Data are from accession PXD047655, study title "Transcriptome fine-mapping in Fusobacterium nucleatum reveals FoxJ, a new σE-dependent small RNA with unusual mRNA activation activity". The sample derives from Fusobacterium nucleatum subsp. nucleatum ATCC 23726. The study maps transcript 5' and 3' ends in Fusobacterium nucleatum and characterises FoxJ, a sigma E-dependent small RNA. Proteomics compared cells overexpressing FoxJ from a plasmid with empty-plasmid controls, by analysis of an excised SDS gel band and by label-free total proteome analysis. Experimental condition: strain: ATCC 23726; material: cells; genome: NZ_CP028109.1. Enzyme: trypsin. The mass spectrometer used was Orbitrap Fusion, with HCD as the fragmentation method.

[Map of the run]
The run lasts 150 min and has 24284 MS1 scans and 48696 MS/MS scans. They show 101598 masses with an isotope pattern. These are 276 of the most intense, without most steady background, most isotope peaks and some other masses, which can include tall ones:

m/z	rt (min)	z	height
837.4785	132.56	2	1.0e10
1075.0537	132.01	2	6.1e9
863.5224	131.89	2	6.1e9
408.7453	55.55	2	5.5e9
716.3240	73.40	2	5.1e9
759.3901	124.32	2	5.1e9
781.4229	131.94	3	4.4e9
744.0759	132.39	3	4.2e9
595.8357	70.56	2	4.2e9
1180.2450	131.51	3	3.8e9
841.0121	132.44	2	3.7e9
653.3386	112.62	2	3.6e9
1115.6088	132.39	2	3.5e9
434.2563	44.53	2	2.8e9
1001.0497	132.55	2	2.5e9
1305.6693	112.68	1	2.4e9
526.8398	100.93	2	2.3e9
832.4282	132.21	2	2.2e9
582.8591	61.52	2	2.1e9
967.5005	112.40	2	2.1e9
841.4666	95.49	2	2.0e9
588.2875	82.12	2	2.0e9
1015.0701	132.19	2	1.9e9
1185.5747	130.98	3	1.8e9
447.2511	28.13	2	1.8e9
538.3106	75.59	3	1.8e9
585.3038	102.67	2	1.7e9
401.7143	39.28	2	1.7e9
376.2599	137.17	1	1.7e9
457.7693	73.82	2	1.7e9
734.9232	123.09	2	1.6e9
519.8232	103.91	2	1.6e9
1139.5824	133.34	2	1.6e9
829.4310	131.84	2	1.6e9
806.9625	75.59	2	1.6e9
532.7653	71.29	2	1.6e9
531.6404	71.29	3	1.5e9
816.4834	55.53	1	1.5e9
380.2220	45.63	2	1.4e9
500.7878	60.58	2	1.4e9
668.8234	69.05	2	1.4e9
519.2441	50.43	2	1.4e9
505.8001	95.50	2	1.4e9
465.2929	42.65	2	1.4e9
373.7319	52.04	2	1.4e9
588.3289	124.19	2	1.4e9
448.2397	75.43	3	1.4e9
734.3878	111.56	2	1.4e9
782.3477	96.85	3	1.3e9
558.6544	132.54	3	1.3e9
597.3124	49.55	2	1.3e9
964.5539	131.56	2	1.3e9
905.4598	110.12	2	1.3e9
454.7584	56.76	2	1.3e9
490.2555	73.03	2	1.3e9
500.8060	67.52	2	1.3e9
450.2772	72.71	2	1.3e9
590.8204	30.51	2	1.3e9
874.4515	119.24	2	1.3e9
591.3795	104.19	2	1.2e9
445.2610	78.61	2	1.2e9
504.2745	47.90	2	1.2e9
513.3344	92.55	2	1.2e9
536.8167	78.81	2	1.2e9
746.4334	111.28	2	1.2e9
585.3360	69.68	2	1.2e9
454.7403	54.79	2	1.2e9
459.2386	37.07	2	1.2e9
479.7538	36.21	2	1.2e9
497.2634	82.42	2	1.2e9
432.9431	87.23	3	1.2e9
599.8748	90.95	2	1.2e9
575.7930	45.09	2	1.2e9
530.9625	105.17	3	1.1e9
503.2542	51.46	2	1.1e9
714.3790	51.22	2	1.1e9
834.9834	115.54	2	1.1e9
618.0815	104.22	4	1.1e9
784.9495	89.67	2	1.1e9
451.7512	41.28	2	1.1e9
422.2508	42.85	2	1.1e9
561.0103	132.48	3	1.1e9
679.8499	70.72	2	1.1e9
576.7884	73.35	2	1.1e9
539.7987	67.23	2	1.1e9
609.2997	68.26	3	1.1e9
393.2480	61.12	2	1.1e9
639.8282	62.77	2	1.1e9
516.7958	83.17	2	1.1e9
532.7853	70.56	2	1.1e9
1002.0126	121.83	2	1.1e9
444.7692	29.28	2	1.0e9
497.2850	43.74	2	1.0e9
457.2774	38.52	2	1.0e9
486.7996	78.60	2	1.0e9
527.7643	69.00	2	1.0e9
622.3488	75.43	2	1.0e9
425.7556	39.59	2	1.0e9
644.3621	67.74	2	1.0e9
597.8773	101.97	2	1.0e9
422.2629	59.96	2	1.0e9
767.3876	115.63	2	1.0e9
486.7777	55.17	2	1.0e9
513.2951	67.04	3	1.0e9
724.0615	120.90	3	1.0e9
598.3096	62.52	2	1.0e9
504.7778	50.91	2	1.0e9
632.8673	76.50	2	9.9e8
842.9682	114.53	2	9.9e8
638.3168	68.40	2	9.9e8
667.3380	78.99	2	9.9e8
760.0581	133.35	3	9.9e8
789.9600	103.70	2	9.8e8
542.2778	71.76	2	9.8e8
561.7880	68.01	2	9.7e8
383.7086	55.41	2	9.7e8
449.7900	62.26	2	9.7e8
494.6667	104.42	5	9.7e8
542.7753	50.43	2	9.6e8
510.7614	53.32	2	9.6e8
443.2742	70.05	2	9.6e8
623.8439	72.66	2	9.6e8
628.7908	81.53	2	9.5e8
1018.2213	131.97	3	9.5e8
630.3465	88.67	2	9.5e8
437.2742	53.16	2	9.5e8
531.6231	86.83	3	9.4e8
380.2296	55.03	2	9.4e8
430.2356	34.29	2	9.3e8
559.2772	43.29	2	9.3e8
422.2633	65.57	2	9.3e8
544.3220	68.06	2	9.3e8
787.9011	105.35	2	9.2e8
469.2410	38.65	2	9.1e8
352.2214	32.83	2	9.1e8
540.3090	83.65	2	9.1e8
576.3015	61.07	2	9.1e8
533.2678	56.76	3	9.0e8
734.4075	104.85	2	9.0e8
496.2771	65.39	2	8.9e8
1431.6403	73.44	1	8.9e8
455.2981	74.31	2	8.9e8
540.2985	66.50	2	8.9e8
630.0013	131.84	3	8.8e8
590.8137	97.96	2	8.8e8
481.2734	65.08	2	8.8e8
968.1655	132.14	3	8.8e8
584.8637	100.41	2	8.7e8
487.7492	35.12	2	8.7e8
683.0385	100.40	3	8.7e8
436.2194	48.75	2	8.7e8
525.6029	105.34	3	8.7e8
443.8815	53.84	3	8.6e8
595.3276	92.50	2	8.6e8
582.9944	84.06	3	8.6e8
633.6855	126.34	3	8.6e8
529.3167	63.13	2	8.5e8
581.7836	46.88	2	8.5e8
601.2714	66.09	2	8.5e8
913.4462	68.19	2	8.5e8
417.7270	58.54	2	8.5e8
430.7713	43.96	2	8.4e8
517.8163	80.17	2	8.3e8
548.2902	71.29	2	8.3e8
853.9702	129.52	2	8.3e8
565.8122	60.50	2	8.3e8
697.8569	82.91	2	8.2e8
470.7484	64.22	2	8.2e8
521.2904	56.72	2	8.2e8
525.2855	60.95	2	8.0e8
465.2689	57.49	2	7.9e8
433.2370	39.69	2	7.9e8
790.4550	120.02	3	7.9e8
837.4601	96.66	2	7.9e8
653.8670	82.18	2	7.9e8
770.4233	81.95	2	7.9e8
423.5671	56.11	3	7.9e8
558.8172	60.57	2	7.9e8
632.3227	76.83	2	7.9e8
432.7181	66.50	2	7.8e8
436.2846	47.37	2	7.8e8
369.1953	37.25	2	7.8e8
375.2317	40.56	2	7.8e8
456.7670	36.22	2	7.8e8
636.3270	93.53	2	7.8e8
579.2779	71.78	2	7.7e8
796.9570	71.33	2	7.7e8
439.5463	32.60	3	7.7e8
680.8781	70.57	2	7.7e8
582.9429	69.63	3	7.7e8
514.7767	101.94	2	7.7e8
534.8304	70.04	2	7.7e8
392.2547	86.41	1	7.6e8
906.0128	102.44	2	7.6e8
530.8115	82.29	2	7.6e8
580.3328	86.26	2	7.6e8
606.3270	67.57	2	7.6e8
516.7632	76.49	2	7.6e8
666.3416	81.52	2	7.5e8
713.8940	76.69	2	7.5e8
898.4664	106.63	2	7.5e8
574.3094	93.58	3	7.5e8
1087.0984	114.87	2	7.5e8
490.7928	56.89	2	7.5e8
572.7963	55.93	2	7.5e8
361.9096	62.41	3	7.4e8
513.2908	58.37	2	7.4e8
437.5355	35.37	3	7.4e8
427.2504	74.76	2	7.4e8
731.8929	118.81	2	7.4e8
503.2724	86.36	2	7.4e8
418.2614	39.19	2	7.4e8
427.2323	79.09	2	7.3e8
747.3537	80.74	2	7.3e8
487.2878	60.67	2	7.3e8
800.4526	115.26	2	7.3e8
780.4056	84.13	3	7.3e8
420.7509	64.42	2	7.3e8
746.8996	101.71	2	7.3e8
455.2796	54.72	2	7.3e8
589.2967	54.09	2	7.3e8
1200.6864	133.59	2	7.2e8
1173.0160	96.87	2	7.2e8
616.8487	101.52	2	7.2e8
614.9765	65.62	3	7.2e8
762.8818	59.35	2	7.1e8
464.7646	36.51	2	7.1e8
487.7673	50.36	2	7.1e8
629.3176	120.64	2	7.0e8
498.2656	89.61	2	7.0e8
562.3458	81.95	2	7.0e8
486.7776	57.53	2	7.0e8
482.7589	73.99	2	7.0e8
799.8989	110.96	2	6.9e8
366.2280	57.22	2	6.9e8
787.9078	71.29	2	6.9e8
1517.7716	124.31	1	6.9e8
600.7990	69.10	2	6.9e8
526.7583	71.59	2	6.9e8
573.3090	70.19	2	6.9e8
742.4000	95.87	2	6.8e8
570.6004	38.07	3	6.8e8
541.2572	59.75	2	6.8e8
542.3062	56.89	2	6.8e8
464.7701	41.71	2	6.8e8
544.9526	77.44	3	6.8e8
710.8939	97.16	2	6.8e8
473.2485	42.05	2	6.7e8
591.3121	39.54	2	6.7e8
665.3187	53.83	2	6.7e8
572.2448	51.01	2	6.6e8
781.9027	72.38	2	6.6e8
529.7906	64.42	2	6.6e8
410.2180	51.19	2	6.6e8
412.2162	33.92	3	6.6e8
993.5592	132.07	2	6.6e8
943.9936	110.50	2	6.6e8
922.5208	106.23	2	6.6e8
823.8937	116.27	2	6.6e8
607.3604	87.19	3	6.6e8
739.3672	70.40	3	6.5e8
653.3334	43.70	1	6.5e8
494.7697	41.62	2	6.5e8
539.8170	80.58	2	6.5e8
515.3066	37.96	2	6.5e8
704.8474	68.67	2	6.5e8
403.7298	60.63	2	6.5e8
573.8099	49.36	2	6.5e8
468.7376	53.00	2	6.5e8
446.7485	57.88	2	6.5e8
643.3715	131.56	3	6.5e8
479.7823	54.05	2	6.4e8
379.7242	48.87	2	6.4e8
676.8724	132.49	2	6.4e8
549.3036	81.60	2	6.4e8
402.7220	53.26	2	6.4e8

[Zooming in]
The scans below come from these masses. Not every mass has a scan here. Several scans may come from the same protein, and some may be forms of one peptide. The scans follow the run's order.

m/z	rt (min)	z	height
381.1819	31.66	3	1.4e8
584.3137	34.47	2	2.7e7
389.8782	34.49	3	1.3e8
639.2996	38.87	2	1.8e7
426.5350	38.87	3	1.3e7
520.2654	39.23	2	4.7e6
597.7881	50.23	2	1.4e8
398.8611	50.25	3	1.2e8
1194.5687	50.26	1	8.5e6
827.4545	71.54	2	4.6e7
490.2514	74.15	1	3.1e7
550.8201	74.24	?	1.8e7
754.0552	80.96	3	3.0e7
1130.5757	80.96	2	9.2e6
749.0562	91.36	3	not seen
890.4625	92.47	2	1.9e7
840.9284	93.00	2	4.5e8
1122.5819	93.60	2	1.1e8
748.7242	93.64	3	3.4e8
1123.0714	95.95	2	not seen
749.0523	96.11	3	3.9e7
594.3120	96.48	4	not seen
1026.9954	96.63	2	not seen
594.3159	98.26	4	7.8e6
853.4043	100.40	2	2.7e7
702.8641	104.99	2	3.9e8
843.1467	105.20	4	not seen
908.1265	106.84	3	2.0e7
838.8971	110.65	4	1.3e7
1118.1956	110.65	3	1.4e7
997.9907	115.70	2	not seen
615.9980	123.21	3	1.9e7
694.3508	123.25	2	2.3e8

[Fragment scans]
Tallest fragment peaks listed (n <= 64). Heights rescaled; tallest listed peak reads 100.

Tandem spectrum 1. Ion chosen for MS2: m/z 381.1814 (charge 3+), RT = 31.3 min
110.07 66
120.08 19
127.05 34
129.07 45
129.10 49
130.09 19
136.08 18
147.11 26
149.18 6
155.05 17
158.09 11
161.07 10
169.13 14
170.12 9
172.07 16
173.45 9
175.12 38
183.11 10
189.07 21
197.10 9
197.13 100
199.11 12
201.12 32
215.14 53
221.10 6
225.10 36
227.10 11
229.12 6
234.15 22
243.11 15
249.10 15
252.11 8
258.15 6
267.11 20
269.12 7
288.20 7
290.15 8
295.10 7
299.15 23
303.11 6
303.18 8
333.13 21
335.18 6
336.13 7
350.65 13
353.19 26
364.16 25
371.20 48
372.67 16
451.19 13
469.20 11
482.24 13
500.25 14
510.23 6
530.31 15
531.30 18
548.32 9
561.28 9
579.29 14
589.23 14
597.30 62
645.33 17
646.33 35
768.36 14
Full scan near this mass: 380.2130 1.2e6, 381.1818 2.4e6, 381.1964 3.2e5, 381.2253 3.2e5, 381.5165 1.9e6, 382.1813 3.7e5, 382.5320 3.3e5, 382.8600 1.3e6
Peptide call: EIMGNPEHSK
Reliability: secure
From: Acetate kinase (ackA, Q8RED7)
Peaks accounted for: H immonium (110.07) | y1-H2O (129.10) | y1-NH3 (130.09) | y1 (147.11) | a2 (215.14) | y2 (234.15) | internal-GNP (269.12) | y5-H2O²⁺ (290.15) | y5²⁺ (299.15) | internal-MGN (303.11) | y3-H2O (353.19) | internal-PEH (364.16) | y3 (371.20) | internal-PEHS (451.19) | y4-H2O (482.24) | y4 (500.25) | y5-H2O (579.29) | y5 (597.30) | y7 (768.36)

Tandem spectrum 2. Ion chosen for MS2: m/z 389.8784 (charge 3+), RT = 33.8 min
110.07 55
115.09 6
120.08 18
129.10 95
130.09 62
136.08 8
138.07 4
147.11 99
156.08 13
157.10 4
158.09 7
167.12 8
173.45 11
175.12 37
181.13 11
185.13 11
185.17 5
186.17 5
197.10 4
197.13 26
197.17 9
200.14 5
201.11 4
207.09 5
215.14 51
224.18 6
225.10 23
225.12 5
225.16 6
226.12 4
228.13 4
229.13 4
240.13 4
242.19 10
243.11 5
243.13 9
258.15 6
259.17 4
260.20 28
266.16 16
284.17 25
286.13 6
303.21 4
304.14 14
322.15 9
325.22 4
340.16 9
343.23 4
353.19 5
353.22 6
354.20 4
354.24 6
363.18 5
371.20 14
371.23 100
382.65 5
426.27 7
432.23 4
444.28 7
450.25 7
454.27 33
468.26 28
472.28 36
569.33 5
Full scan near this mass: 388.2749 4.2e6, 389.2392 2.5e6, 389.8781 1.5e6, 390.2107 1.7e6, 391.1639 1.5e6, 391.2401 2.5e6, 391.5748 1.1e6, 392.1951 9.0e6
Peptide call: KLETPMPSHK
Reliability: secure
From: Acetate kinase (ackA, Q8RED7)
Peaks accounted for: H immonium (110.07) | y1-H2O (129.10) | y1-NH3 (130.09) | y1 (147.11) | internal-SH-CO (197.10) | internal-SH-H2O (207.09) | internal-LE-CO (215.14) | b2-H2O (224.18) | internal-SH (225.10) | internal-LE-H2O (225.12) | b2-NH3 (225.16) | y4-NH3²⁺ (226.12) | b2 (242.19) | internal-LE (243.13) | y2-H2O (266.16) | y2 (284.17) | internal-PSH-H2O (304.14) | internal-PSH (322.15) | y6-NH3²⁺ (340.16) | a3 (343.23) | y3-H2O (353.19) | b3-H2O (353.22) | b3-NH3 (354.20) | y3 (371.20) | b3 (371.23) | a4 (444.28) | y4-H2O (450.25) | b4-H2O (454.27) | y4 (468.26) | b4 (472.28) | b5 (569.33)

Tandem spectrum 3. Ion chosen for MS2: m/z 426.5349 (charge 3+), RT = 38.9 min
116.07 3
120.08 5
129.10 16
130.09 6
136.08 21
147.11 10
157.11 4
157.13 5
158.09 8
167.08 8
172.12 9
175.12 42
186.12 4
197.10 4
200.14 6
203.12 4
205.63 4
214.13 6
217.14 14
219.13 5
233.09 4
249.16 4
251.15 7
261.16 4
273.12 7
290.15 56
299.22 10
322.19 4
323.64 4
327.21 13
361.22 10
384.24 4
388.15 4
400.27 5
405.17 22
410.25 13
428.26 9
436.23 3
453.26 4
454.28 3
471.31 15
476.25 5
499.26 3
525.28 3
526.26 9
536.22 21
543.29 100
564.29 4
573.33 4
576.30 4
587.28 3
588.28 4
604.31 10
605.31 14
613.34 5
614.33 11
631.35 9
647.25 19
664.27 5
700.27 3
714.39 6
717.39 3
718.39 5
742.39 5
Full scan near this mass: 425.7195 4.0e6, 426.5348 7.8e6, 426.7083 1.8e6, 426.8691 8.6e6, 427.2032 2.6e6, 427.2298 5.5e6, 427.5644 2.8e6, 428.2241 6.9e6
Peptide call: RGLTDAQMDDR
Reliability: secure
From: Acetate kinase (ackA, Q8RED7)
Peaks accounted for: y1-H2O (157.11) | y1-NH3 (158.09) | y1 (175.12) | b2-NH3 (197.10) | b4-H2O²⁺ (205.63) | b2 (214.13) | y2-NH3 (273.12) | y2 (290.15) | a3 (299.22) | y5-H2O²⁺ (323.64) | b3 (327.21) | y3-NH3 (388.15) | a4 (400.27) | y3 (405.17) | b4-H2O (410.25) | b4 (428.26) | b5-H2O (525.28) | b5-NH3 (526.26) | y4 (536.22) | b5 (543.29) | b6 (614.33) | y5-NH3 (647.25) | y5 (664.27) | a7 (714.39) | b7 (742.39)

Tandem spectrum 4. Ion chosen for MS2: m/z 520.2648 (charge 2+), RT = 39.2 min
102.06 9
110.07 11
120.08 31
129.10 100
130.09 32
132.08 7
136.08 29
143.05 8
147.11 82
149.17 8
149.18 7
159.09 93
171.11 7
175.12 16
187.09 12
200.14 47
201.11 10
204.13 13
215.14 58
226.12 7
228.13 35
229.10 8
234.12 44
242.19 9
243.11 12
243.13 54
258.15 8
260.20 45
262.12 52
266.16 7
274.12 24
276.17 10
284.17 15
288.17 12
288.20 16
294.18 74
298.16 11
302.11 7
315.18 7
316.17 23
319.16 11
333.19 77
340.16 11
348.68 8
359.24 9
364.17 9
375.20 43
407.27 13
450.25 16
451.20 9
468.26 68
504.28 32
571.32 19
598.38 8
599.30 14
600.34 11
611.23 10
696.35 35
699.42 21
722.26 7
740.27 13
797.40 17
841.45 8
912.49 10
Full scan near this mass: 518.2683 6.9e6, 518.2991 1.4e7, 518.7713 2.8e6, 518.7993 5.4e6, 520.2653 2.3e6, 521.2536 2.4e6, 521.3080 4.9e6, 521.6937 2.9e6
Compared with scan 2, the neutral mass is about 128.10 Da lighter. Recurring here: scan 2's y1, y2 and y4. Shifted by that mass: that scan's b3 to 243.13 (b2 here).
Peptide call: LETPMPSHK
Reliability: secure
From: Acetate kinase (ackA, Q8RED7)
Peaks accounted for: E immonium (102.06) | H immonium (110.07) | y1-H2O (129.10) | y1-NH3 (130.09) | y1 (147.11) | a2 (215.14) | y4-NH3²⁺ (226.12) | b2 (243.13) | y2-H2O (266.16) | y2 (284.17) | y6-NH3²⁺ (340.16) | y6²⁺ (348.68) | y4-H2O (450.25) | y4 (468.26) | y5 (599.30) | y6 (696.35) | y7 (797.40)

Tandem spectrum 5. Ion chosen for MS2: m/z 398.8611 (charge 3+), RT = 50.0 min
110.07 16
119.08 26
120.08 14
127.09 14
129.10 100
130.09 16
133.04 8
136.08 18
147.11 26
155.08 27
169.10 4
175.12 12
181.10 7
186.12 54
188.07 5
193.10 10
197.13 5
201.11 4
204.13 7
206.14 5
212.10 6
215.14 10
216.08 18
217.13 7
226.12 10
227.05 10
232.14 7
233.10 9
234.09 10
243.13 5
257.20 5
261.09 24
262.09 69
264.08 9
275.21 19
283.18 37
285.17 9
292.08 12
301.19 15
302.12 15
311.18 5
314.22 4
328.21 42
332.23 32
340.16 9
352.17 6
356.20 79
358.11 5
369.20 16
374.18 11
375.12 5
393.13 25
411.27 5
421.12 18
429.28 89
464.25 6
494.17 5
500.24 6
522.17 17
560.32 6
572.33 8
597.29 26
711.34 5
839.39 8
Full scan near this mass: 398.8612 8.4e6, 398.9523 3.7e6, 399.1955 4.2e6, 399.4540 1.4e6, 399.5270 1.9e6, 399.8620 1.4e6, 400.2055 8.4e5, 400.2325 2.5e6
Peptide call: TC[Carbamidomethyl]MELMPGKK
Reliability: secure
From: Acetate kinase (ackA, Q8RED7)
Peaks accounted for: y1-H2O (129.10) | y1-NH3 (130.09) | C(cam) immonium (133.04) | y1 (147.11) | y4²⁺ (215.14) | a2 (234.09) | y2-H2O (257.20) | b2 (262.09) | y2 (275.21) | internal-PGK (283.18) | y3-H2O (314.22) | y3 (332.23) | internal-MEL (374.18) | b3-H2O (375.12) | b3 (393.13) | y4-H2O (411.27) | internal-C[Carbamidomethyl]ME (421.12) | y4 (429.28) | a4 (494.17) | b4 (522.17) | y5 (560.32)
Apparently also in the isolation window: RAGAPFGPGANPMHGR [z=4] - y1 (175.12) | y2 (232.14) | b3 (285.17) | b4 (356.20) | y3 (369.20) | y4 (500.24) | y5 (597.29) | y6 (711.34) | y8 (839.39)

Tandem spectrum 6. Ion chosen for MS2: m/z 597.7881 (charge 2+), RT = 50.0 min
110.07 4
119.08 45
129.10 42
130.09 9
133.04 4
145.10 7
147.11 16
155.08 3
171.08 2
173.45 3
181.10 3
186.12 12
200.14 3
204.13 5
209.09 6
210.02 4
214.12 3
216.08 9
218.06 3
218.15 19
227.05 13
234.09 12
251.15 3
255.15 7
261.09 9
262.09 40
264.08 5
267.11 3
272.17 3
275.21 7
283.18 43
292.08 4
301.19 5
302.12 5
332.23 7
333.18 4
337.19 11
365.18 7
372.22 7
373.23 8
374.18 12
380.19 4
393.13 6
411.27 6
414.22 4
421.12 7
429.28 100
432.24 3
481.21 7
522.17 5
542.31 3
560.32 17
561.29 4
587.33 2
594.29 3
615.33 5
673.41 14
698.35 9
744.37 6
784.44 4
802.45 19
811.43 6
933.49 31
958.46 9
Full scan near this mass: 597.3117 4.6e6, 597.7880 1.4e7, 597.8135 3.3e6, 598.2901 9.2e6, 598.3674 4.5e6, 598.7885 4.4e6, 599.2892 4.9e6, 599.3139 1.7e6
The same neutral mass as scan 5, at another charge and at about the same time. Recurring here: that scan's b2, b3, b4, y1, y2, y3, y4 and y5.
Peptide call: TC[Carbamidomethyl]MELMPGKK
Reliability: secure
From: Acetate kinase (ackA, Q8RED7)
Peaks accounted for: y1-H2O (129.10) | y1-NH3 (130.09) | C(cam) immonium (133.04) | y1 (147.11) | internal-PG (155.08) | internal-GK (186.12) | a2 (234.09) | internal-ME (261.09) | b2 (262.09) | internal-C[Carbamidomethyl]M-CO (264.08) | y2 (275.21) | internal-PGK (283.18) | internal-C[Carbamidomethyl]M (292.08) | y3 (332.23) | internal-MEL (374.18) | b3 (393.13) | y4-H2O (411.27) | internal-MPGK (414.22) | internal-C[Carbamidomethyl]ME (421.12) | y4 (429.28) | b4 (522.17) | y5 (560.32) | y6 (673.41) | y7-H2O (784.44) | y7 (802.45) | y8 (933.49)

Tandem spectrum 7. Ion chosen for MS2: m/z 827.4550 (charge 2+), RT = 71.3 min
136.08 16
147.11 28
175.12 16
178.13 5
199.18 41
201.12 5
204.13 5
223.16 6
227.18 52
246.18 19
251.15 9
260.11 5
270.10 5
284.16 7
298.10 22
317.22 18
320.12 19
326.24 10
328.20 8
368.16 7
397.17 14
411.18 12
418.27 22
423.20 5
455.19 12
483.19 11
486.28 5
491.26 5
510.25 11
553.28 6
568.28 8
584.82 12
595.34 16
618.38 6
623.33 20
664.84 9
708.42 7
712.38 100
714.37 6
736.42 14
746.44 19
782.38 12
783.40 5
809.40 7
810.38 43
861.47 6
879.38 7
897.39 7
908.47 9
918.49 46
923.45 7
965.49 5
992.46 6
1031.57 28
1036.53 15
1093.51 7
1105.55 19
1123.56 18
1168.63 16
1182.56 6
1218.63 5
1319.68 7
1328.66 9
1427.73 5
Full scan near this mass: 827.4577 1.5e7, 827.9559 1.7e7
Peptide call: IIVC[Carbamidomethyl]HLGN[Deamidated]GASITAVK
Reliability: secure
From: Acetate kinase (ackA, Q8RED7)
Peaks accounted for: y1 (147.11) | a2 (199.18) | internal-SI (201.12) | internal-HL-CO (223.16) | b2 (227.18) | y2 (246.18) | internal-HL (251.15) | internal-VC[Carbamidomethyl] (260.11) | internal-C[Carbamidomethyl]H-CO (270.10) | internal-C[Carbamidomethyl]H (298.10) | y3 (317.22) | b3 (326.24) | internal-VC[Carbamidomethyl]H (397.17) | internal-C[Carbamidomethyl]HL (411.18) | y4 (418.27) | internal-HLGN[Deamidated] (423.20) | b4 (486.28) | b10-NH3²⁺ (510.25) | b11-H2O²⁺ (553.28) | y12²⁺ (584.82) | a5 (595.34) | y6 (618.38) | b5 (623.33) | y13²⁺ (664.84) | a6 (708.42) | y14²⁺ (714.37) | b6 (736.42) | y8 (746.44) | y9 (861.47) | b8 (908.47) | y10 (918.49) | b9 (965.49) | y11 (1031.57) | b10 (1036.53) | b11-H2O (1105.55) | b11 (1123.56) | y12 (1168.63) | b12-H2O (1218.63) | b13-H2O (1319.68) | y13 (1328.66) | y14 (1427.73)

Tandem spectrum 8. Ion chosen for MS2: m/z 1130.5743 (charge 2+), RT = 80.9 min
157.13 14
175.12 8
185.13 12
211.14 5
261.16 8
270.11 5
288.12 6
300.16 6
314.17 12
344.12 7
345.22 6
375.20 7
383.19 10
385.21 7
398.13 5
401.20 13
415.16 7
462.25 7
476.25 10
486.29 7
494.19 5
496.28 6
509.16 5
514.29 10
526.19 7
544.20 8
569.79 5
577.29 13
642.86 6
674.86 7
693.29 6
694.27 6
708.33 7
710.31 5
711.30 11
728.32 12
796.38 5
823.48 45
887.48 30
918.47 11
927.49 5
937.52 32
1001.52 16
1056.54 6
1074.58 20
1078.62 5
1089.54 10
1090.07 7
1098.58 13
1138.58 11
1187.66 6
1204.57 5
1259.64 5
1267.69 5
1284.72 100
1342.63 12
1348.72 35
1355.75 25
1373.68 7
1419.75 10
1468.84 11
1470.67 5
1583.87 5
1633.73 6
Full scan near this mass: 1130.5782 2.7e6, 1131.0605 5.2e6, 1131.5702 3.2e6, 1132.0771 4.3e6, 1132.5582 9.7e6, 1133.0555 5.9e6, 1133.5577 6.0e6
Peptide call: AIEANNDLAPLHNPANLM[Oxidation]GIR
Reliability: secure
From: Acetate kinase (ackA, Q8RED7)
Peaks accounted for: a2 (157.13) | y1 (175.12) | b2 (185.13) | internal-DLA (300.16) | b3 (314.17) | internal-NND (344.12) | y3 (345.22) | b4 (385.21) | internal-ANND (415.16) | internal-PLHN (462.25) | y10²⁺ (569.79) | y12-CH4SO²⁺ (642.86) | y12²⁺ (674.86) | b7-H2O (710.31) | b7-NH3 (711.30) | b7 (728.32) | y8-CH4SO (823.48) | y8 (887.48) | y9-CH4SO (937.52) | y9 (1001.52) | y10-CH4SO (1074.58) | precursor-CH4SO²⁺ (1098.58) | y10 (1138.58) | y11-CH4SO (1187.66) | b12 (1259.64) | y12-CH4SO (1284.72) | y12 (1348.72) | y13-CH4SO (1355.75) | b13 (1373.68) | y13 (1419.75) | y14-CH4SO (1468.84) | y15-CH4SO (1583.87)

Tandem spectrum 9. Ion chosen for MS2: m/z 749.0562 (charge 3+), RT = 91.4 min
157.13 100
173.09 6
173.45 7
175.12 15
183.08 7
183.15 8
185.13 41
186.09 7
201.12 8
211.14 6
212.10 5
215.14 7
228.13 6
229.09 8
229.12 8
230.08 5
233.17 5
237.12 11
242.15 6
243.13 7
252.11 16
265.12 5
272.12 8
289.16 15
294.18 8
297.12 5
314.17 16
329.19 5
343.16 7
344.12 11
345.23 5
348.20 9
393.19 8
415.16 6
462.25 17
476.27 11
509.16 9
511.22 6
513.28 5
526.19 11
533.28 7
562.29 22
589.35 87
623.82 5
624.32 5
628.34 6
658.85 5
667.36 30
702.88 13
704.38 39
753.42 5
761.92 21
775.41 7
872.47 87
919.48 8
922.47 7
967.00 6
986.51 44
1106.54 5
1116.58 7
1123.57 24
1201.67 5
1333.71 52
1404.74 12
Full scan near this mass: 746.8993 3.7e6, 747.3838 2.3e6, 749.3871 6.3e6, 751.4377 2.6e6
Against scan 8, this peptide measures about 14.99 Da lighter. Recurring here: that scan's b2, b3, y1 and y3. Shifted by that mass, divided by the ion's charge: scan 8's y10 to 1123.57, y10²⁺ to 562.29, y12 to 1333.71, y12²⁺ to 667.36, y13 to 1404.74.
Peptide call: AIEANNDLAPLHNPAN[Deamidated]LMGIR
Reliability: secure
From: Acetate kinase (ackA, Q8RED7)
Peaks accounted for: a2 (157.13) | y1 (175.12) | internal-PL-CO (183.15) | b2 (185.13) | internal-AN (186.09) | internal-DL-CO (201.12) | internal-PL (211.14) | internal-NP (212.10) | internal-IE-CO (215.14) | internal-NN (229.09) | internal-DL (229.12) | internal-ND (230.08) | internal-IE (243.13) | internal-HN (252.11) | b3 (314.17) | internal-NDL (343.16) | internal-NND (344.12) | y3 (345.23) | internal-PLH (348.20) | internal-ANND (415.16) | internal-PLHN (462.25) | y4 (476.27) | y10²⁺ (562.29) | y5 (589.35) | y12-NH3²⁺ (658.85) | y12²⁺ (667.36) | y13²⁺ (702.88) | y6 (704.38) | y7 (775.41) | y8 (872.47) | y17-NH3²⁺ (922.47) | y9 (986.51) | y10-NH3 (1106.54) | y10 (1123.57) | y12 (1333.71) | y13 (1404.74)

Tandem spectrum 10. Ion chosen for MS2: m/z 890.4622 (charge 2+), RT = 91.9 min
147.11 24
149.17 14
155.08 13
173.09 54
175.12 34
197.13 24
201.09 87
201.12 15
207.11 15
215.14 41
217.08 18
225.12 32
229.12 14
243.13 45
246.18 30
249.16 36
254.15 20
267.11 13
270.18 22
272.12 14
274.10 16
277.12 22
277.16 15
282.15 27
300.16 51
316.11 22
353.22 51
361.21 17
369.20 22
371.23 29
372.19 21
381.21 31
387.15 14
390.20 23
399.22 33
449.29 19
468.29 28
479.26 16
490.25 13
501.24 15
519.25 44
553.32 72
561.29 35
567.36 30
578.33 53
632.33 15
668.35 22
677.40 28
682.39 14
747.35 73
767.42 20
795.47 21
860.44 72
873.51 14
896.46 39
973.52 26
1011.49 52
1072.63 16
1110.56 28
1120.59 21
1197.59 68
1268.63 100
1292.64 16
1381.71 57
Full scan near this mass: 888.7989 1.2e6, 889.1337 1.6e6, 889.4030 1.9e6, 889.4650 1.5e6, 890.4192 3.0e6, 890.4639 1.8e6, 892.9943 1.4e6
Peptide call: EIGVIASVDEVDAIGHR
Reliability: secure
From: Acetate kinase (ackA, Q8RED7)
Peaks accounted for: y1 (175.12) | a2 (215.14) | b2-H2O (225.12) | b2 (243.13) | internal-IGV (270.18) | b3-H2O (282.15) | b3 (300.16) | y3 (369.20) | a4 (371.23) | b4-H2O (381.21) | b4 (399.22) | y5 (553.32) | y6 (668.35) | y7 (767.42) | y8 (896.46) | y9 (1011.49) | y10 (1110.56) | y11 (1197.59) | y12 (1268.63) | y13 (1381.71)
Apparently also in the isolation window: AEADTGDFILGEAEDVK [z=2] - y1 (147.11) | b2 (201.09) | y2 (246.18) | b3 (272.12) | y3 (361.21) | b4 (387.15) | y4 (490.25) | y5 (561.29) | y7 (747.35) | y8 (860.44) | y9 (973.52) | y10 (1120.59) | y12 (1292.64)

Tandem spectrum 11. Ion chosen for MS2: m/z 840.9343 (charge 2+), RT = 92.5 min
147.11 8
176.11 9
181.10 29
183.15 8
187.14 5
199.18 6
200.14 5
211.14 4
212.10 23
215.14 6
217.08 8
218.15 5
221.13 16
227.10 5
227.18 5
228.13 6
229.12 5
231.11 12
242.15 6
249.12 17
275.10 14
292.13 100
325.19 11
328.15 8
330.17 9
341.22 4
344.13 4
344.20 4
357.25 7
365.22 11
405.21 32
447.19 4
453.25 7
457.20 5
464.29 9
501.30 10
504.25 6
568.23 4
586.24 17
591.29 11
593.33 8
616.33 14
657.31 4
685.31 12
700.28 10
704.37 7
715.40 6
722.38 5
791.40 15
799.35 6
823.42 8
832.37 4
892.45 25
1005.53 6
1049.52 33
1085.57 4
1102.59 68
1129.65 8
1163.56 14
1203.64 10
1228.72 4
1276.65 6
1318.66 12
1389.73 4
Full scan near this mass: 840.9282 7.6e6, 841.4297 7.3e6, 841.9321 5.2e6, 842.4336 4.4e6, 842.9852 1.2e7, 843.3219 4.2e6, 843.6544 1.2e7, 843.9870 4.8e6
Peptide call: YQLINPETEEVFAK
Reliability: probable
From: Acetate kinase (ackA, Q8RED7)
Peaks accounted for: y1 (147.11) | y2-H2O (200.14) | y2 (218.15) | b2-NH3 (275.10) | b2 (292.13) | internal-INP (325.19) | internal-PET (328.15) | internal-LIN (341.22) | y3 (365.22) | b3 (405.21) | internal-PETE (457.20) | y4 (464.29) | internal-PETEE (586.24) | y5 (593.33) | internal-PETEEV (685.31) | y6-H2O (704.37) | y6 (722.38) | y7 (823.42) | y9 (1049.52) | y10 (1163.56) | y11 (1276.65) | y12 (1389.73)
Apparently also in the isolation window: FTIDTPITSLSGGQSR [z=2] - b2 (249.12) | y5 (504.25) | y6 (591.29) | y8 (791.40) | y9 (892.45) | y10 (1005.53) | y11 (1102.59) | y12 (1203.64) | y13 (1318.66)

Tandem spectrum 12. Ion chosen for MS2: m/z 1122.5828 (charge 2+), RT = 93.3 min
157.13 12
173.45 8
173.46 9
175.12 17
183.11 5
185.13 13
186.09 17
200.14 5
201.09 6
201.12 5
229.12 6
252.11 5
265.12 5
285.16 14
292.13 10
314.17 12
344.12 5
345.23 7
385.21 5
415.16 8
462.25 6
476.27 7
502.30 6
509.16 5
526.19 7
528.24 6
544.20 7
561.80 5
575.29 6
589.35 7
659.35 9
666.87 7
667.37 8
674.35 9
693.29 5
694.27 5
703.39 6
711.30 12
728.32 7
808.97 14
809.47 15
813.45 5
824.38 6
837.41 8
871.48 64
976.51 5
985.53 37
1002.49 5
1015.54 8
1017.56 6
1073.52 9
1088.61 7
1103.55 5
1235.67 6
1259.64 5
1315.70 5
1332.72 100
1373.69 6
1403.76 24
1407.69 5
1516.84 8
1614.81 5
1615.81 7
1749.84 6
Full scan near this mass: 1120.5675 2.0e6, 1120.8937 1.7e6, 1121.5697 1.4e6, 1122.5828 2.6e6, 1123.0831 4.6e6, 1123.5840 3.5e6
Compared with scan 9, the neutral mass is about 1.00 Da lighter. The peaks in common include that scan's b2, b3, y1, y3, y4 and y5. Moved by the same mass, divided by the ion's charge: scan 9's y6 to 703.39, y8 to 871.48, y9 to 985.53, y10²⁺ to 561.80, y12 to 1332.72.
Peptide call: AIEANNDLAPLHNPANLMGIR
Reliability: secure
From: Acetate kinase (ackA, Q8RED7)
Peaks accounted for: a2 (157.13) | y1 (175.12) | b2 (185.13) | internal-AN (186.09) | internal-EA (201.09) | internal-DL-CO (201.12) | internal-DL (229.12) | internal-HN (252.11) | b3 (314.17) | internal-NND (344.12) | y3 (345.23) | b4 (385.21) | internal-ANND (415.16) | internal-PLHN (462.25) | y4 (476.27) | y10²⁺ (561.80) | y5 (589.35) | y12²⁺ (666.87) | y12²⁺+i (667.37) | y6 (703.39) | b7-NH3 (711.30) | b7 (728.32) | b8-NH3 (824.38) | y8 (871.48) | y9 (985.53) | y11 (1235.67) | b12 (1259.64) | y12-NH3 (1315.70) | y12 (1332.72) | b13 (1373.69) | y13 (1403.76) | y14 (1516.84)

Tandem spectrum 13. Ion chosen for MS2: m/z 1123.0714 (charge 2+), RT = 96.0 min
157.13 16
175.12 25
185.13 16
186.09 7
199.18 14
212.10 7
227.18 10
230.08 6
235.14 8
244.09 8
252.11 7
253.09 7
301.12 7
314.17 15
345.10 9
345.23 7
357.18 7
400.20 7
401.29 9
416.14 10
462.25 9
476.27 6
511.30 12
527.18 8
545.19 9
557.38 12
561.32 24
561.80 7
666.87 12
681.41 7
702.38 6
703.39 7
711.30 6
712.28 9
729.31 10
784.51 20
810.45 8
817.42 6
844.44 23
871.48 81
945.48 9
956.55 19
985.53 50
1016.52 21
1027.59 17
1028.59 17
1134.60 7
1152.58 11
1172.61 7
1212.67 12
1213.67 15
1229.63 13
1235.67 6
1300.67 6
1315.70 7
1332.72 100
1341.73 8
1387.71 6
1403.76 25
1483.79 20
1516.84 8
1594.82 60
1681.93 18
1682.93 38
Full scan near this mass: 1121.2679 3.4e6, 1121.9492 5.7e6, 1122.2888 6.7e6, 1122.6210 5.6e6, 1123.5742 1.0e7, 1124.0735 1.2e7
The same neutral mass as scan 9, at another charge, but 5 min later. A modification may sit on another residue here, which would move the fragments between the two sites. Shared peaks include that scan's b2, b3, y1, y3 and y4.
Peptide call: AIEAN[Deamidated]NDLAPLHNPANLMGIR
Reliability: uncertain
Not ruled out: AIEANN[Deamidated]DLAPLHNPANLMGIR (uncertain)
Too few site-determining ions to place the modification firmly.
From: Acetate kinase (ackA, Q8RED7)
Fragments explained for the leading candidate: a2 (157.13) | y1 (175.12) | b2 (185.13) | internal-AN (186.09) | internal-NP (212.10) | internal-N[Deamidated]N (230.08) | internal-HN (252.11) | internal-AN[Deamidated]N (301.12) | b3 (314.17) | internal-N[Deamidated]ND (345.10) | y3 (345.23) | internal-AN[Deamidated]ND (416.14) | internal-PLHN (462.25) | y4 (476.27) | y10²⁺ (561.80) | y12²⁺ (666.87) | y13²⁺ (702.38) | y6 (703.39) | b7-H2O (711.30) | b7-NH3 (712.28) | b7 (729.31) | y8 (871.48) | y9 (985.53) | y11 (1235.67) | y12-NH3 (1315.70) | y12 (1332.72) | y13 (1403.76) | y14 (1516.84)

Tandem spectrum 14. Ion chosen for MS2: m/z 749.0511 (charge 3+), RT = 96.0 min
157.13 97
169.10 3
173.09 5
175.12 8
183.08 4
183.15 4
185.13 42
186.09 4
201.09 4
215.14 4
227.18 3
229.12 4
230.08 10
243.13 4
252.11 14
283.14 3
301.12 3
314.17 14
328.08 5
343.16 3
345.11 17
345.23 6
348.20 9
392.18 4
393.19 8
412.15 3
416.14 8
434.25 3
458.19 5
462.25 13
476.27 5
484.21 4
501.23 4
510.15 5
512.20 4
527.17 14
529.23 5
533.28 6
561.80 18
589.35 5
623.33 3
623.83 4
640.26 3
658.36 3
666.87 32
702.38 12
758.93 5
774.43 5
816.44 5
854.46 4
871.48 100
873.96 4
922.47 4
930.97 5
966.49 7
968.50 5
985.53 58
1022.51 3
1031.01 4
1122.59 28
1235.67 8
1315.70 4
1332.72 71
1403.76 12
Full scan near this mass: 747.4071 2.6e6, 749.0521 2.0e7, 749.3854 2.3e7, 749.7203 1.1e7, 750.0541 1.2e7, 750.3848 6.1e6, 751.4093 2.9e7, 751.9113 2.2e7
The same precursor as scan 9, but 5 min later. A modification may sit on another residue here, which would move the fragments between the two sites. Shared peaks include that scan's b2, b3, y1, y3, y4 and y5.
Peptide call: AIEANN[Deamidated]DLAPLHNPANLMGIR
Reliability: probable
Not ruled out: AIEAN[Deamidated]NDLAPLHNPANLMGIR (outside chance)
Too few site-determining ions to place the modification firmly.
From: Acetate kinase (ackA, Q8RED7)
Fragments explained for the leading candidate: a2 (157.13) | internal-AP (169.10) | internal-EA-CO (173.09) | y1 (175.12) | internal-EA-H2O (183.08) | b2 (185.13) | internal-AN (186.09) | internal-EA (201.09) | internal-IE-CO (215.14) | internal-DL (229.12) | internal-NN[Deamidated] (230.08) | internal-IE (243.13) | internal-HN (252.11) | internal-NPA (283.14) | internal-ANN[Deamidated] (301.12) | b3 (314.17) | internal-NN[Deamidated]D (345.11) | y3 (345.23) | internal-PLH (348.20) | internal-ANN[Deamidated]D (416.14) | internal-NN[Deamidated]DL (458.19) | internal-PLHN (462.25) | y4 (476.27) | y10²⁺ (561.80) | y5 (589.35) | y12-NH3²⁺ (658.36) | y12²⁺ (666.87) | y13²⁺ (702.38) | y14²⁺ (758.93) | y7 (774.43) | y15²⁺ (816.44) | y8-NH3 (854.46) | y8 (871.48) | y16²⁺ (873.96) | y17-NH3²⁺ (922.47) | y17²⁺ (930.97) | y18²⁺ (966.49) | y9-NH3 (968.50) | y9 (985.53) | y19²⁺ (1031.01) | y10 (1122.59) | y11 (1235.67) | y12-NH3 (1315.70) | y12 (1332.72) | y13 (1403.76)

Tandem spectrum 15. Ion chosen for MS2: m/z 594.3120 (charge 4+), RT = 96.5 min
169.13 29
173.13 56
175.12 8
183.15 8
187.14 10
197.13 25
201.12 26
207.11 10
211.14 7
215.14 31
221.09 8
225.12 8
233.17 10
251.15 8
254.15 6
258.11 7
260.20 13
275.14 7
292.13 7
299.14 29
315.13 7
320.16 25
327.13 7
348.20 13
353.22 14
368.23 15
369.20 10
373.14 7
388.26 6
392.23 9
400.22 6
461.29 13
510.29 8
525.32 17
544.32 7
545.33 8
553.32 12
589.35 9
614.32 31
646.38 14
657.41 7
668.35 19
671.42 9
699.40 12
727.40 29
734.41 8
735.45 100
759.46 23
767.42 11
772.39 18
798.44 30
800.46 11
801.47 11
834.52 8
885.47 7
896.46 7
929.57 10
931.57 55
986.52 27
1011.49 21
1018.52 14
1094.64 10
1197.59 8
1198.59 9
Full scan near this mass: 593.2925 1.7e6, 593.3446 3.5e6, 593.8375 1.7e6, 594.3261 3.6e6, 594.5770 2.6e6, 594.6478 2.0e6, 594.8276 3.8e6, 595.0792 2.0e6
Relative to scan 10, the neutral mass is about 594.31 Da heavier. The peaks in common include that scan's y1, y3, y5, y6, y7, y8, y9 and y11.
Peptide call: HLTDKEIGVIASVDEVDAIGHR
Reliability: probable
From: Acetate kinase (ackA, Q8RED7)
Peaks accounted for: y1 (175.12) | b2 (251.15) | y3 (369.20) | y5 (553.32) | y6 (668.35) | y7 (767.42) | y8 (896.46) | y9 (1011.49) | y11 (1197.59) | y11+i (1198.59)

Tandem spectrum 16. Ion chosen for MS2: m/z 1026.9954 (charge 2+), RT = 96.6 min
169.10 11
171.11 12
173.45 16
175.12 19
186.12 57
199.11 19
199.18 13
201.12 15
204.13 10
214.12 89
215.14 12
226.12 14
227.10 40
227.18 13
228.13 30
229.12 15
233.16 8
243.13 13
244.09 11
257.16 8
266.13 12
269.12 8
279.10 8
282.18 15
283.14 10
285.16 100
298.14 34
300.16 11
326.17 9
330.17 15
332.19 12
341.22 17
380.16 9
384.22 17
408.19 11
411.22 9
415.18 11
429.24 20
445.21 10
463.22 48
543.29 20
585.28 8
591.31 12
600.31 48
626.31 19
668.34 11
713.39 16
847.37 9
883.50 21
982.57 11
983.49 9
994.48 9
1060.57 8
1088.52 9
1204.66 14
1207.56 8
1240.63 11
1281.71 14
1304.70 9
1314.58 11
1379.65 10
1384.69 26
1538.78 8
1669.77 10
Peptide call: NVAVFDTAFHQTMKPEAF
Reliability: probable
From: Acetate kinase (ackA, Q8RED7)
Peaks accounted for: a2 (186.12) | b2 (214.12) | a3 (257.16) | b3 (285.16) | internal-PEA (298.14) | b4 (384.22) | y4-H2O (445.21) | y4 (463.22) | y5 (591.31) | y9 (1088.52) | y14 (1669.77)

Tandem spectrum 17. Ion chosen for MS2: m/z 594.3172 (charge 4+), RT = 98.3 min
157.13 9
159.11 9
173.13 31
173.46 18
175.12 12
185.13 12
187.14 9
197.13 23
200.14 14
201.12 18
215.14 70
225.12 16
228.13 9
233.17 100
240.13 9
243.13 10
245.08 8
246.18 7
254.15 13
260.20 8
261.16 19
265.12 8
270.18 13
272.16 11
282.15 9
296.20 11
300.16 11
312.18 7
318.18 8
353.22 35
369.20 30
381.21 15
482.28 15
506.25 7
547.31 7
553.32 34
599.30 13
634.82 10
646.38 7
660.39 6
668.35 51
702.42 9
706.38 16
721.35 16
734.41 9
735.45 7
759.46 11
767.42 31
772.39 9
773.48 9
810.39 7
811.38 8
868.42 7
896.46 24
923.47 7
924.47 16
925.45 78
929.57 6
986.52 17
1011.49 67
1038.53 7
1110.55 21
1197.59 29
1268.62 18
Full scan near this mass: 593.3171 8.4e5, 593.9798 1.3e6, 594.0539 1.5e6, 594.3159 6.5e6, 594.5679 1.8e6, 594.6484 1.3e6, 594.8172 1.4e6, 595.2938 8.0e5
The same precursor as scan 15, but 2 min later. Shared peaks include scan 15's y1, y3, y5, y6, y7, y8, y9 and y11.
Peptide call: HLTDKEIGVIASVDEVDAIGHR
Reliability: secure
From: Acetate kinase (ackA, Q8RED7)
Peaks accounted for: y1 (175.12) | internal-IAS-H2O (254.15) | internal-IGV (270.18) | internal-IAS (272.16) | internal-EIG-H2O (282.15) | internal-EIG (300.16) | y2 (312.18) | y3 (369.20) | y4 (482.28) | y9²⁺ (506.25) | y5 (553.32) | y11²⁺ (599.30) | y12²⁺ (634.82) | y6 (668.35) | y7 (767.42) | y8 (896.46) | y9 (1011.49) | y10 (1110.55) | y11 (1197.59) | y12 (1268.62)

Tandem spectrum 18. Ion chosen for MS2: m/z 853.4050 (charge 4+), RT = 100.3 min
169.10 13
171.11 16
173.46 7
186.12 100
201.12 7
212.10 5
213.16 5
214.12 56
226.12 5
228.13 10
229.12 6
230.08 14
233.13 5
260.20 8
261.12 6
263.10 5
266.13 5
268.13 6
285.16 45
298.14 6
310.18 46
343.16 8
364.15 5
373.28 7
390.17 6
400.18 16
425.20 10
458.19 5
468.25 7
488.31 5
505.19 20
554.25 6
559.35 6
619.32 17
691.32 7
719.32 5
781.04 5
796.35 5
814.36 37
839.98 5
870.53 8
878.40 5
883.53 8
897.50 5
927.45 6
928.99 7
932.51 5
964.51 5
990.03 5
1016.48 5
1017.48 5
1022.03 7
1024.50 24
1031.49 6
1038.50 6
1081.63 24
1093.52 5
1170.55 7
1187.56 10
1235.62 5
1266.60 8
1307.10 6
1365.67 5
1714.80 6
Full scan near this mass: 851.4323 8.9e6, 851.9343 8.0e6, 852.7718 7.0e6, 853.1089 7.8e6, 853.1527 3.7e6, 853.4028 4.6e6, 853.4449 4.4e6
Peptide call: unassigned

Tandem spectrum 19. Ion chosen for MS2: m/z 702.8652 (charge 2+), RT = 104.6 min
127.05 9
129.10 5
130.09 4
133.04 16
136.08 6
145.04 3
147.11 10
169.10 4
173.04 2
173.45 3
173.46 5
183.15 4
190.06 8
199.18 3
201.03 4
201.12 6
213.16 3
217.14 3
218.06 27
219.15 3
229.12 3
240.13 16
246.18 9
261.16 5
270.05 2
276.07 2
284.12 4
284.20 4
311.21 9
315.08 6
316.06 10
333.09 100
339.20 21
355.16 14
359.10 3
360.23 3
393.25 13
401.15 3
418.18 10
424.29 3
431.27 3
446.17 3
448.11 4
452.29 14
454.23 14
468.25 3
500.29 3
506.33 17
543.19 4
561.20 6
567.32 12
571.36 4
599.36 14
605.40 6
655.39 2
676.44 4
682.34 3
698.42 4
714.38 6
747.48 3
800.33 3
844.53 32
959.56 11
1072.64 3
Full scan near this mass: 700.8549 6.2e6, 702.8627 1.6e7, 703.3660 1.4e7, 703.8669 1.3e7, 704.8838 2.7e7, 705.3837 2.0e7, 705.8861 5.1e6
Peptide call: C[Carbamidomethyl]GDIDPAAVLFVK
Reliability: secure
From: Acetate kinase (ackA, Q8RED7)
Peaks accounted for: y1-H2O (129.10) | y1-NH3 (130.09) | a1 (133.04) | y1 (147.11) | internal-PA (169.10) | a2 (190.06) | internal-DI-CO (201.12) | internal-VL (213.16) | b2 (218.06) | internal-DI (229.12) | internal-PAA (240.13) | y2 (246.18) | internal-LF (261.16) | internal-DPA (284.12) | internal-AVL (284.20) | b3-H2O (315.08) | b3 (333.09) | internal-PAAV (339.20) | internal-DPAA (355.16) | internal-VLF (360.23) | y3 (393.25) | a4 (418.18) | internal-AVLF (431.27) | b4 (446.17) | internal-PAAVL (452.29) | y4 (506.33) | b5-H2O (543.19) | b5 (561.20) | internal-PAAVLF (599.36) | y5 (605.40) | y6 (676.44) | y7 (747.48) | b8 (800.33) | y8 (844.53) | y9 (959.56) | y10 (1072.64)

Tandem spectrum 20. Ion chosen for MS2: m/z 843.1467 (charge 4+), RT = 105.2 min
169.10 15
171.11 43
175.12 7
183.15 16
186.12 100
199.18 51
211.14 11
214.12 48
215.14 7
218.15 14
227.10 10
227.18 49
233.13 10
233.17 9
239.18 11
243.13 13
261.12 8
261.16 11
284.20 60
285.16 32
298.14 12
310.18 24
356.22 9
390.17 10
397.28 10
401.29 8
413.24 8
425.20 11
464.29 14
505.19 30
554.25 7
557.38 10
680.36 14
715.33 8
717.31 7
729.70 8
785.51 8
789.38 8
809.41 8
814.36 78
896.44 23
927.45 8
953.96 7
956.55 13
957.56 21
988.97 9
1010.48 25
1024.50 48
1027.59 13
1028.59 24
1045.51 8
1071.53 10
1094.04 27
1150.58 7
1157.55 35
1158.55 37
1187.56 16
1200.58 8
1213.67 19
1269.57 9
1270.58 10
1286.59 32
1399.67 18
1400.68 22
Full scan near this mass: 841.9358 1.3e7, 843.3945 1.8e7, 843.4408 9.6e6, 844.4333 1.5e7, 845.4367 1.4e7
Peptide call: NVAVFDTAFHQTMKPEAFM[Oxidation]YPLPYEDYK selected as M+1
Reliability: favoured
Not ruled out: NVAVFDTAFHQTM[Oxidation]KPEAFMYPLPYEDYK selected as M+1 (outside chance)
Too few site-determining ions to place the modification firmly.
From: Acetate kinase (ackA, Q8RED7)
Fragments explained for the leading candidate: a2 (186.12) | b2 (214.12) | b3 (285.16) | internal-PEA (298.14) | y2 (310.18) | internal-PYE (390.17) | y3 (425.20) | internal-PYED (505.19) | y4 (554.25) | internal-PLPYED (715.33) | y5 (717.31) | y6 (814.36) | y7 (927.45) | y15²⁺ (953.96) | y8 (1024.50) | y9 (1187.56)

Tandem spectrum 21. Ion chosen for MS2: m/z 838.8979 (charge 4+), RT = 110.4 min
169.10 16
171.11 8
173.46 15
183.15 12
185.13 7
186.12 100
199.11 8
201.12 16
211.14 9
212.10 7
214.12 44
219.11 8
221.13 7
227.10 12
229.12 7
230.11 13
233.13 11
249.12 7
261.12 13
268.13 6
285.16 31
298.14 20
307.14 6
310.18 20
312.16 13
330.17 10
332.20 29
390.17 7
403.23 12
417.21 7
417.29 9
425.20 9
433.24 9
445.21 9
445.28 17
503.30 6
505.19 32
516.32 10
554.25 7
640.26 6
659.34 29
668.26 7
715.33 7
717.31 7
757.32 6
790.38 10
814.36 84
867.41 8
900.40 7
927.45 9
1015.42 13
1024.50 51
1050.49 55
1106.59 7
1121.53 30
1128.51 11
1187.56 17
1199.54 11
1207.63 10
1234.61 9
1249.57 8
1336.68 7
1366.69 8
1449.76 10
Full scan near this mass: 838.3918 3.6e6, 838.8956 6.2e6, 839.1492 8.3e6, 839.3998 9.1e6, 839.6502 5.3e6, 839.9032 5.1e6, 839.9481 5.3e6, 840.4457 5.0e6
Peptide call: NVAVFDTAFHQTMKPEAFMYPLPYEDYK
Reliability: probable
From: Acetate kinase (ackA, Q8RED7)
Peaks accounted for: a2 (186.12) | b2 (214.12) | b3-NH3 (268.13) | b3 (285.16) | internal-PEA (298.14) | y2 (310.18) | internal-PYE (390.17) | y3 (425.20) | internal-PEAF (445.21) | internal-PYED (505.19) | y4 (554.25) | internal-PYEDY (668.26) | internal-PLPYED (715.33) | y5 (717.31) | y6 (814.36) | y7 (927.45) | y8 (1024.50) | y9 (1187.56)

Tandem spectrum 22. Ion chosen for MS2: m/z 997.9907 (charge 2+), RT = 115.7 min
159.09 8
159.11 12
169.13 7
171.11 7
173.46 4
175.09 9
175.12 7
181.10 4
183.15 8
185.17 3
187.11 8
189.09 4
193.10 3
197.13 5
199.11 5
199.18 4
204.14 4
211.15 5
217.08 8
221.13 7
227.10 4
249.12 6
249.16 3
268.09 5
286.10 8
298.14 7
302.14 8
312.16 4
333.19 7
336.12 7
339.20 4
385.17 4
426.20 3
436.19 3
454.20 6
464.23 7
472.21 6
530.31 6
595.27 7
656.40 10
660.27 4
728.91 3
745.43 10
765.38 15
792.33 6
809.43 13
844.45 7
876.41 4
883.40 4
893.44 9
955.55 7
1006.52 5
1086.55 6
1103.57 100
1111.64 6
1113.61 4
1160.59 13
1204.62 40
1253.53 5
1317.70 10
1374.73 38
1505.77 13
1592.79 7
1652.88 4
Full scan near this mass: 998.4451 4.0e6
Peptide call: SVDTSMGLTPLQGLMMGTR
Reliability: secure
From: Acetate kinase (ackA, Q8RED7)
Peaks accounted for: a2 (159.11) | internal-GL (171.11) | y1 (175.12) | internal-TP-H2O (181.10) | internal-PL-CO (183.15) | b2 (187.11) | internal-TS (189.09) | internal-TP (199.11) | internal-PL (211.15) | internal-DT (217.08) | b3 (302.14) | y3 (333.19) | internal-PLQ (339.20) | b4-H2O (385.17) | y4 (464.23) | b5-H2O (472.21) | y5 (595.27) | b7-H2O (660.27) | y7 (765.38) | y8-NH3 (876.41) | y8 (893.44) | y9 (1006.52) | y10-NH3 (1086.55) | y10 (1103.57) | y11 (1204.62) | y12 (1317.70) | y13 (1374.73) | y14 (1505.77) | y15 (1592.79)

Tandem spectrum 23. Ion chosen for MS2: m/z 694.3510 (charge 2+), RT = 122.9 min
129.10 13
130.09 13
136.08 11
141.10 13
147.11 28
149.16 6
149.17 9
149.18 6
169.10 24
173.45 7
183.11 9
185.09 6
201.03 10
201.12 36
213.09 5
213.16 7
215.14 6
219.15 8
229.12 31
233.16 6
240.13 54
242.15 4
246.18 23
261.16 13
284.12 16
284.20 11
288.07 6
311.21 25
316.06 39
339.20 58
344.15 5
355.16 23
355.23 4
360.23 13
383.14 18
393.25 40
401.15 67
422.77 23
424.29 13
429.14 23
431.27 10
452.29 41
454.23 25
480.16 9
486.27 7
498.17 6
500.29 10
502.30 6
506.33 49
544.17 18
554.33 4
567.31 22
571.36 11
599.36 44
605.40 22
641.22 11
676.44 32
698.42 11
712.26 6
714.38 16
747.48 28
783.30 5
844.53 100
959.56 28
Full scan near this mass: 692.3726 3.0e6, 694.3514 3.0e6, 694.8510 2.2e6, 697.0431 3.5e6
Against scan 19, this peptide measures about 17.03 Da lighter. Shared peaks include scan 19's y2, y3, y4, y5, y6, y7, y8 and y9. Moved by the same mass: that scan's b2 to 201.03, b3 to 316.06, b4 to 429.14, b5 to 544.17, b8 to 783.30.
Peptide call: C[Pyro-carbamidomethyl]GDIDPAAVLFVK
Reliability: favoured
From: Acetate kinase (ackA, Q8RED7), if the peptide is right
Peaks accounted for: y1-H2O (129.10) | y1-NH3 (130.09) | internal-PA-CO (141.10) | y1 (147.11) | internal-PA (169.10) | internal-DP-CO (185.09) | b2 (201.03) | internal-DI-CO (201.12) | internal-DP (213.09) | internal-VL (213.16) | internal-DI (229.12) | internal-LF-CO (233.16) | internal-PAA (240.13) | internal-AAV (242.15) | y2 (246.18) | internal-LF (261.16) | internal-DPA (284.12) | internal-AVL (284.20) | a3 (288.07) | b3 (316.06) | internal-PAAV (339.20) | internal-DID (344.15) | internal-DPAA (355.16) | internal-AAVL (355.23) | internal-VLF (360.23) | y3 (393.25) | a4 (401.15) | y8²⁺ (422.77) | b4 (429.14) | internal-AVLF (431.27) | internal-PAAVL (452.29) | y4 (506.33) | b5 (544.17) | internal-PAAVLF (599.36) | y5 (605.40) | b6 (641.22) | y6 (676.44) | b7 (712.26) | y7 (747.48) | b8 (783.30) | y8 (844.53) | y9 (959.56)

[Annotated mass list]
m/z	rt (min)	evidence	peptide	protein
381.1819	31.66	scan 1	EIMGNPEHSK	ackA
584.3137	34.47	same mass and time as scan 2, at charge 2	KLETPMPSHK	ackA
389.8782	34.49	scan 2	KLETPMPSHK	ackA
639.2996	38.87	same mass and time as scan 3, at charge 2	RGLTDAQMDDR	ackA
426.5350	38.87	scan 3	RGLTDAQMDDR	ackA
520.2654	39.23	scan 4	LETPMPSHK	ackA
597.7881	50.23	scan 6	TC[Carbamidomethyl]MELMPGKK	ackA
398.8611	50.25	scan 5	TC[Carbamidomethyl]MELMPGKK	ackA
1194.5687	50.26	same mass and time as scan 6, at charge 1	TC[Carbamidomethyl]MELMPGKK	ackA
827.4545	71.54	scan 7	IIVC[Carbamidomethyl]HLGN[Deamidated]GASITAVK	ackA
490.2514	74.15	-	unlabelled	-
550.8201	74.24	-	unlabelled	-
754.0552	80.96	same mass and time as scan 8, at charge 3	AIEANNDLAPLHNPANLM[Oxidation]GIR	ackA
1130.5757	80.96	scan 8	AIEANNDLAPLHNPANLM[Oxidation]GIR	ackA
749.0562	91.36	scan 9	AIEANNDLAPLHNPAN[Deamidated]LMGIR	ackA
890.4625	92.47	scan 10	EIGVIASVDEVDAIGHR	ackA
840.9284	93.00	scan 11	YQLINPETEEVFAK	ackA
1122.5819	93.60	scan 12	AIEANNDLAPLHNPANLMGIR	ackA
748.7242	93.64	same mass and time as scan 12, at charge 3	AIEANNDLAPLHNPANLMGIR	ackA
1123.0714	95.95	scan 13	AIEAN[Deamidated]NDLAPLHNPANLMGIR (site uncertain)	ackA
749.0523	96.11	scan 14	AIEANN[Deamidated]DLAPLHNPANLMGIR (site uncertain)	ackA
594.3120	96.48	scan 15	HLTDKEIGVIASVDEVDAIGHR	ackA
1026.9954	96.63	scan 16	NVAVFDTAFHQTMKPEAF	ackA
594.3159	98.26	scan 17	HLTDKEIGVIASVDEVDAIGHR	ackA
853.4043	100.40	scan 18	unlabelled	-
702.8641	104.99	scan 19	C[Carbamidomethyl]GDIDPAAVLFVK	ackA
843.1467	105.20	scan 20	NVAVFDTAFHQTMKPEAFM[Oxidation]YPLPYEDYK selected as M+1 (site uncertain)	ackA
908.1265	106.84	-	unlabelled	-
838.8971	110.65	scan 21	NVAVFDTAFHQTMKPEAFMYPLPYEDYK	ackA
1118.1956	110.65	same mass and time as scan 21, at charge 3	NVAVFDTAFHQTMKPEAFMYPLPYEDYK	ackA
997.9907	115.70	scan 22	SVDTSMGLTPLQGLMMGTR	ackA
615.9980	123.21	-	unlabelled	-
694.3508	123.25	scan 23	C[Pyro-carbamidomethyl]GDIDPAAVLFVK (uncertain)	ackA, if the peptide is right

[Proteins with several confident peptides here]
- Scans 1, 2, 3, 4, 5, 6, 7, 8, 9, 10, 11, 12, 13, 14, 15, 16, 17, 19, 20, 21 and 22: 14 peptides of Acetate kinase (ackA, Q8RED7). These scans cover residues 15-28, 53-62, 71-92, 113-171, 194-219, 223-254 and 257-267 of its 398 residues. Scan 23 may belong here too.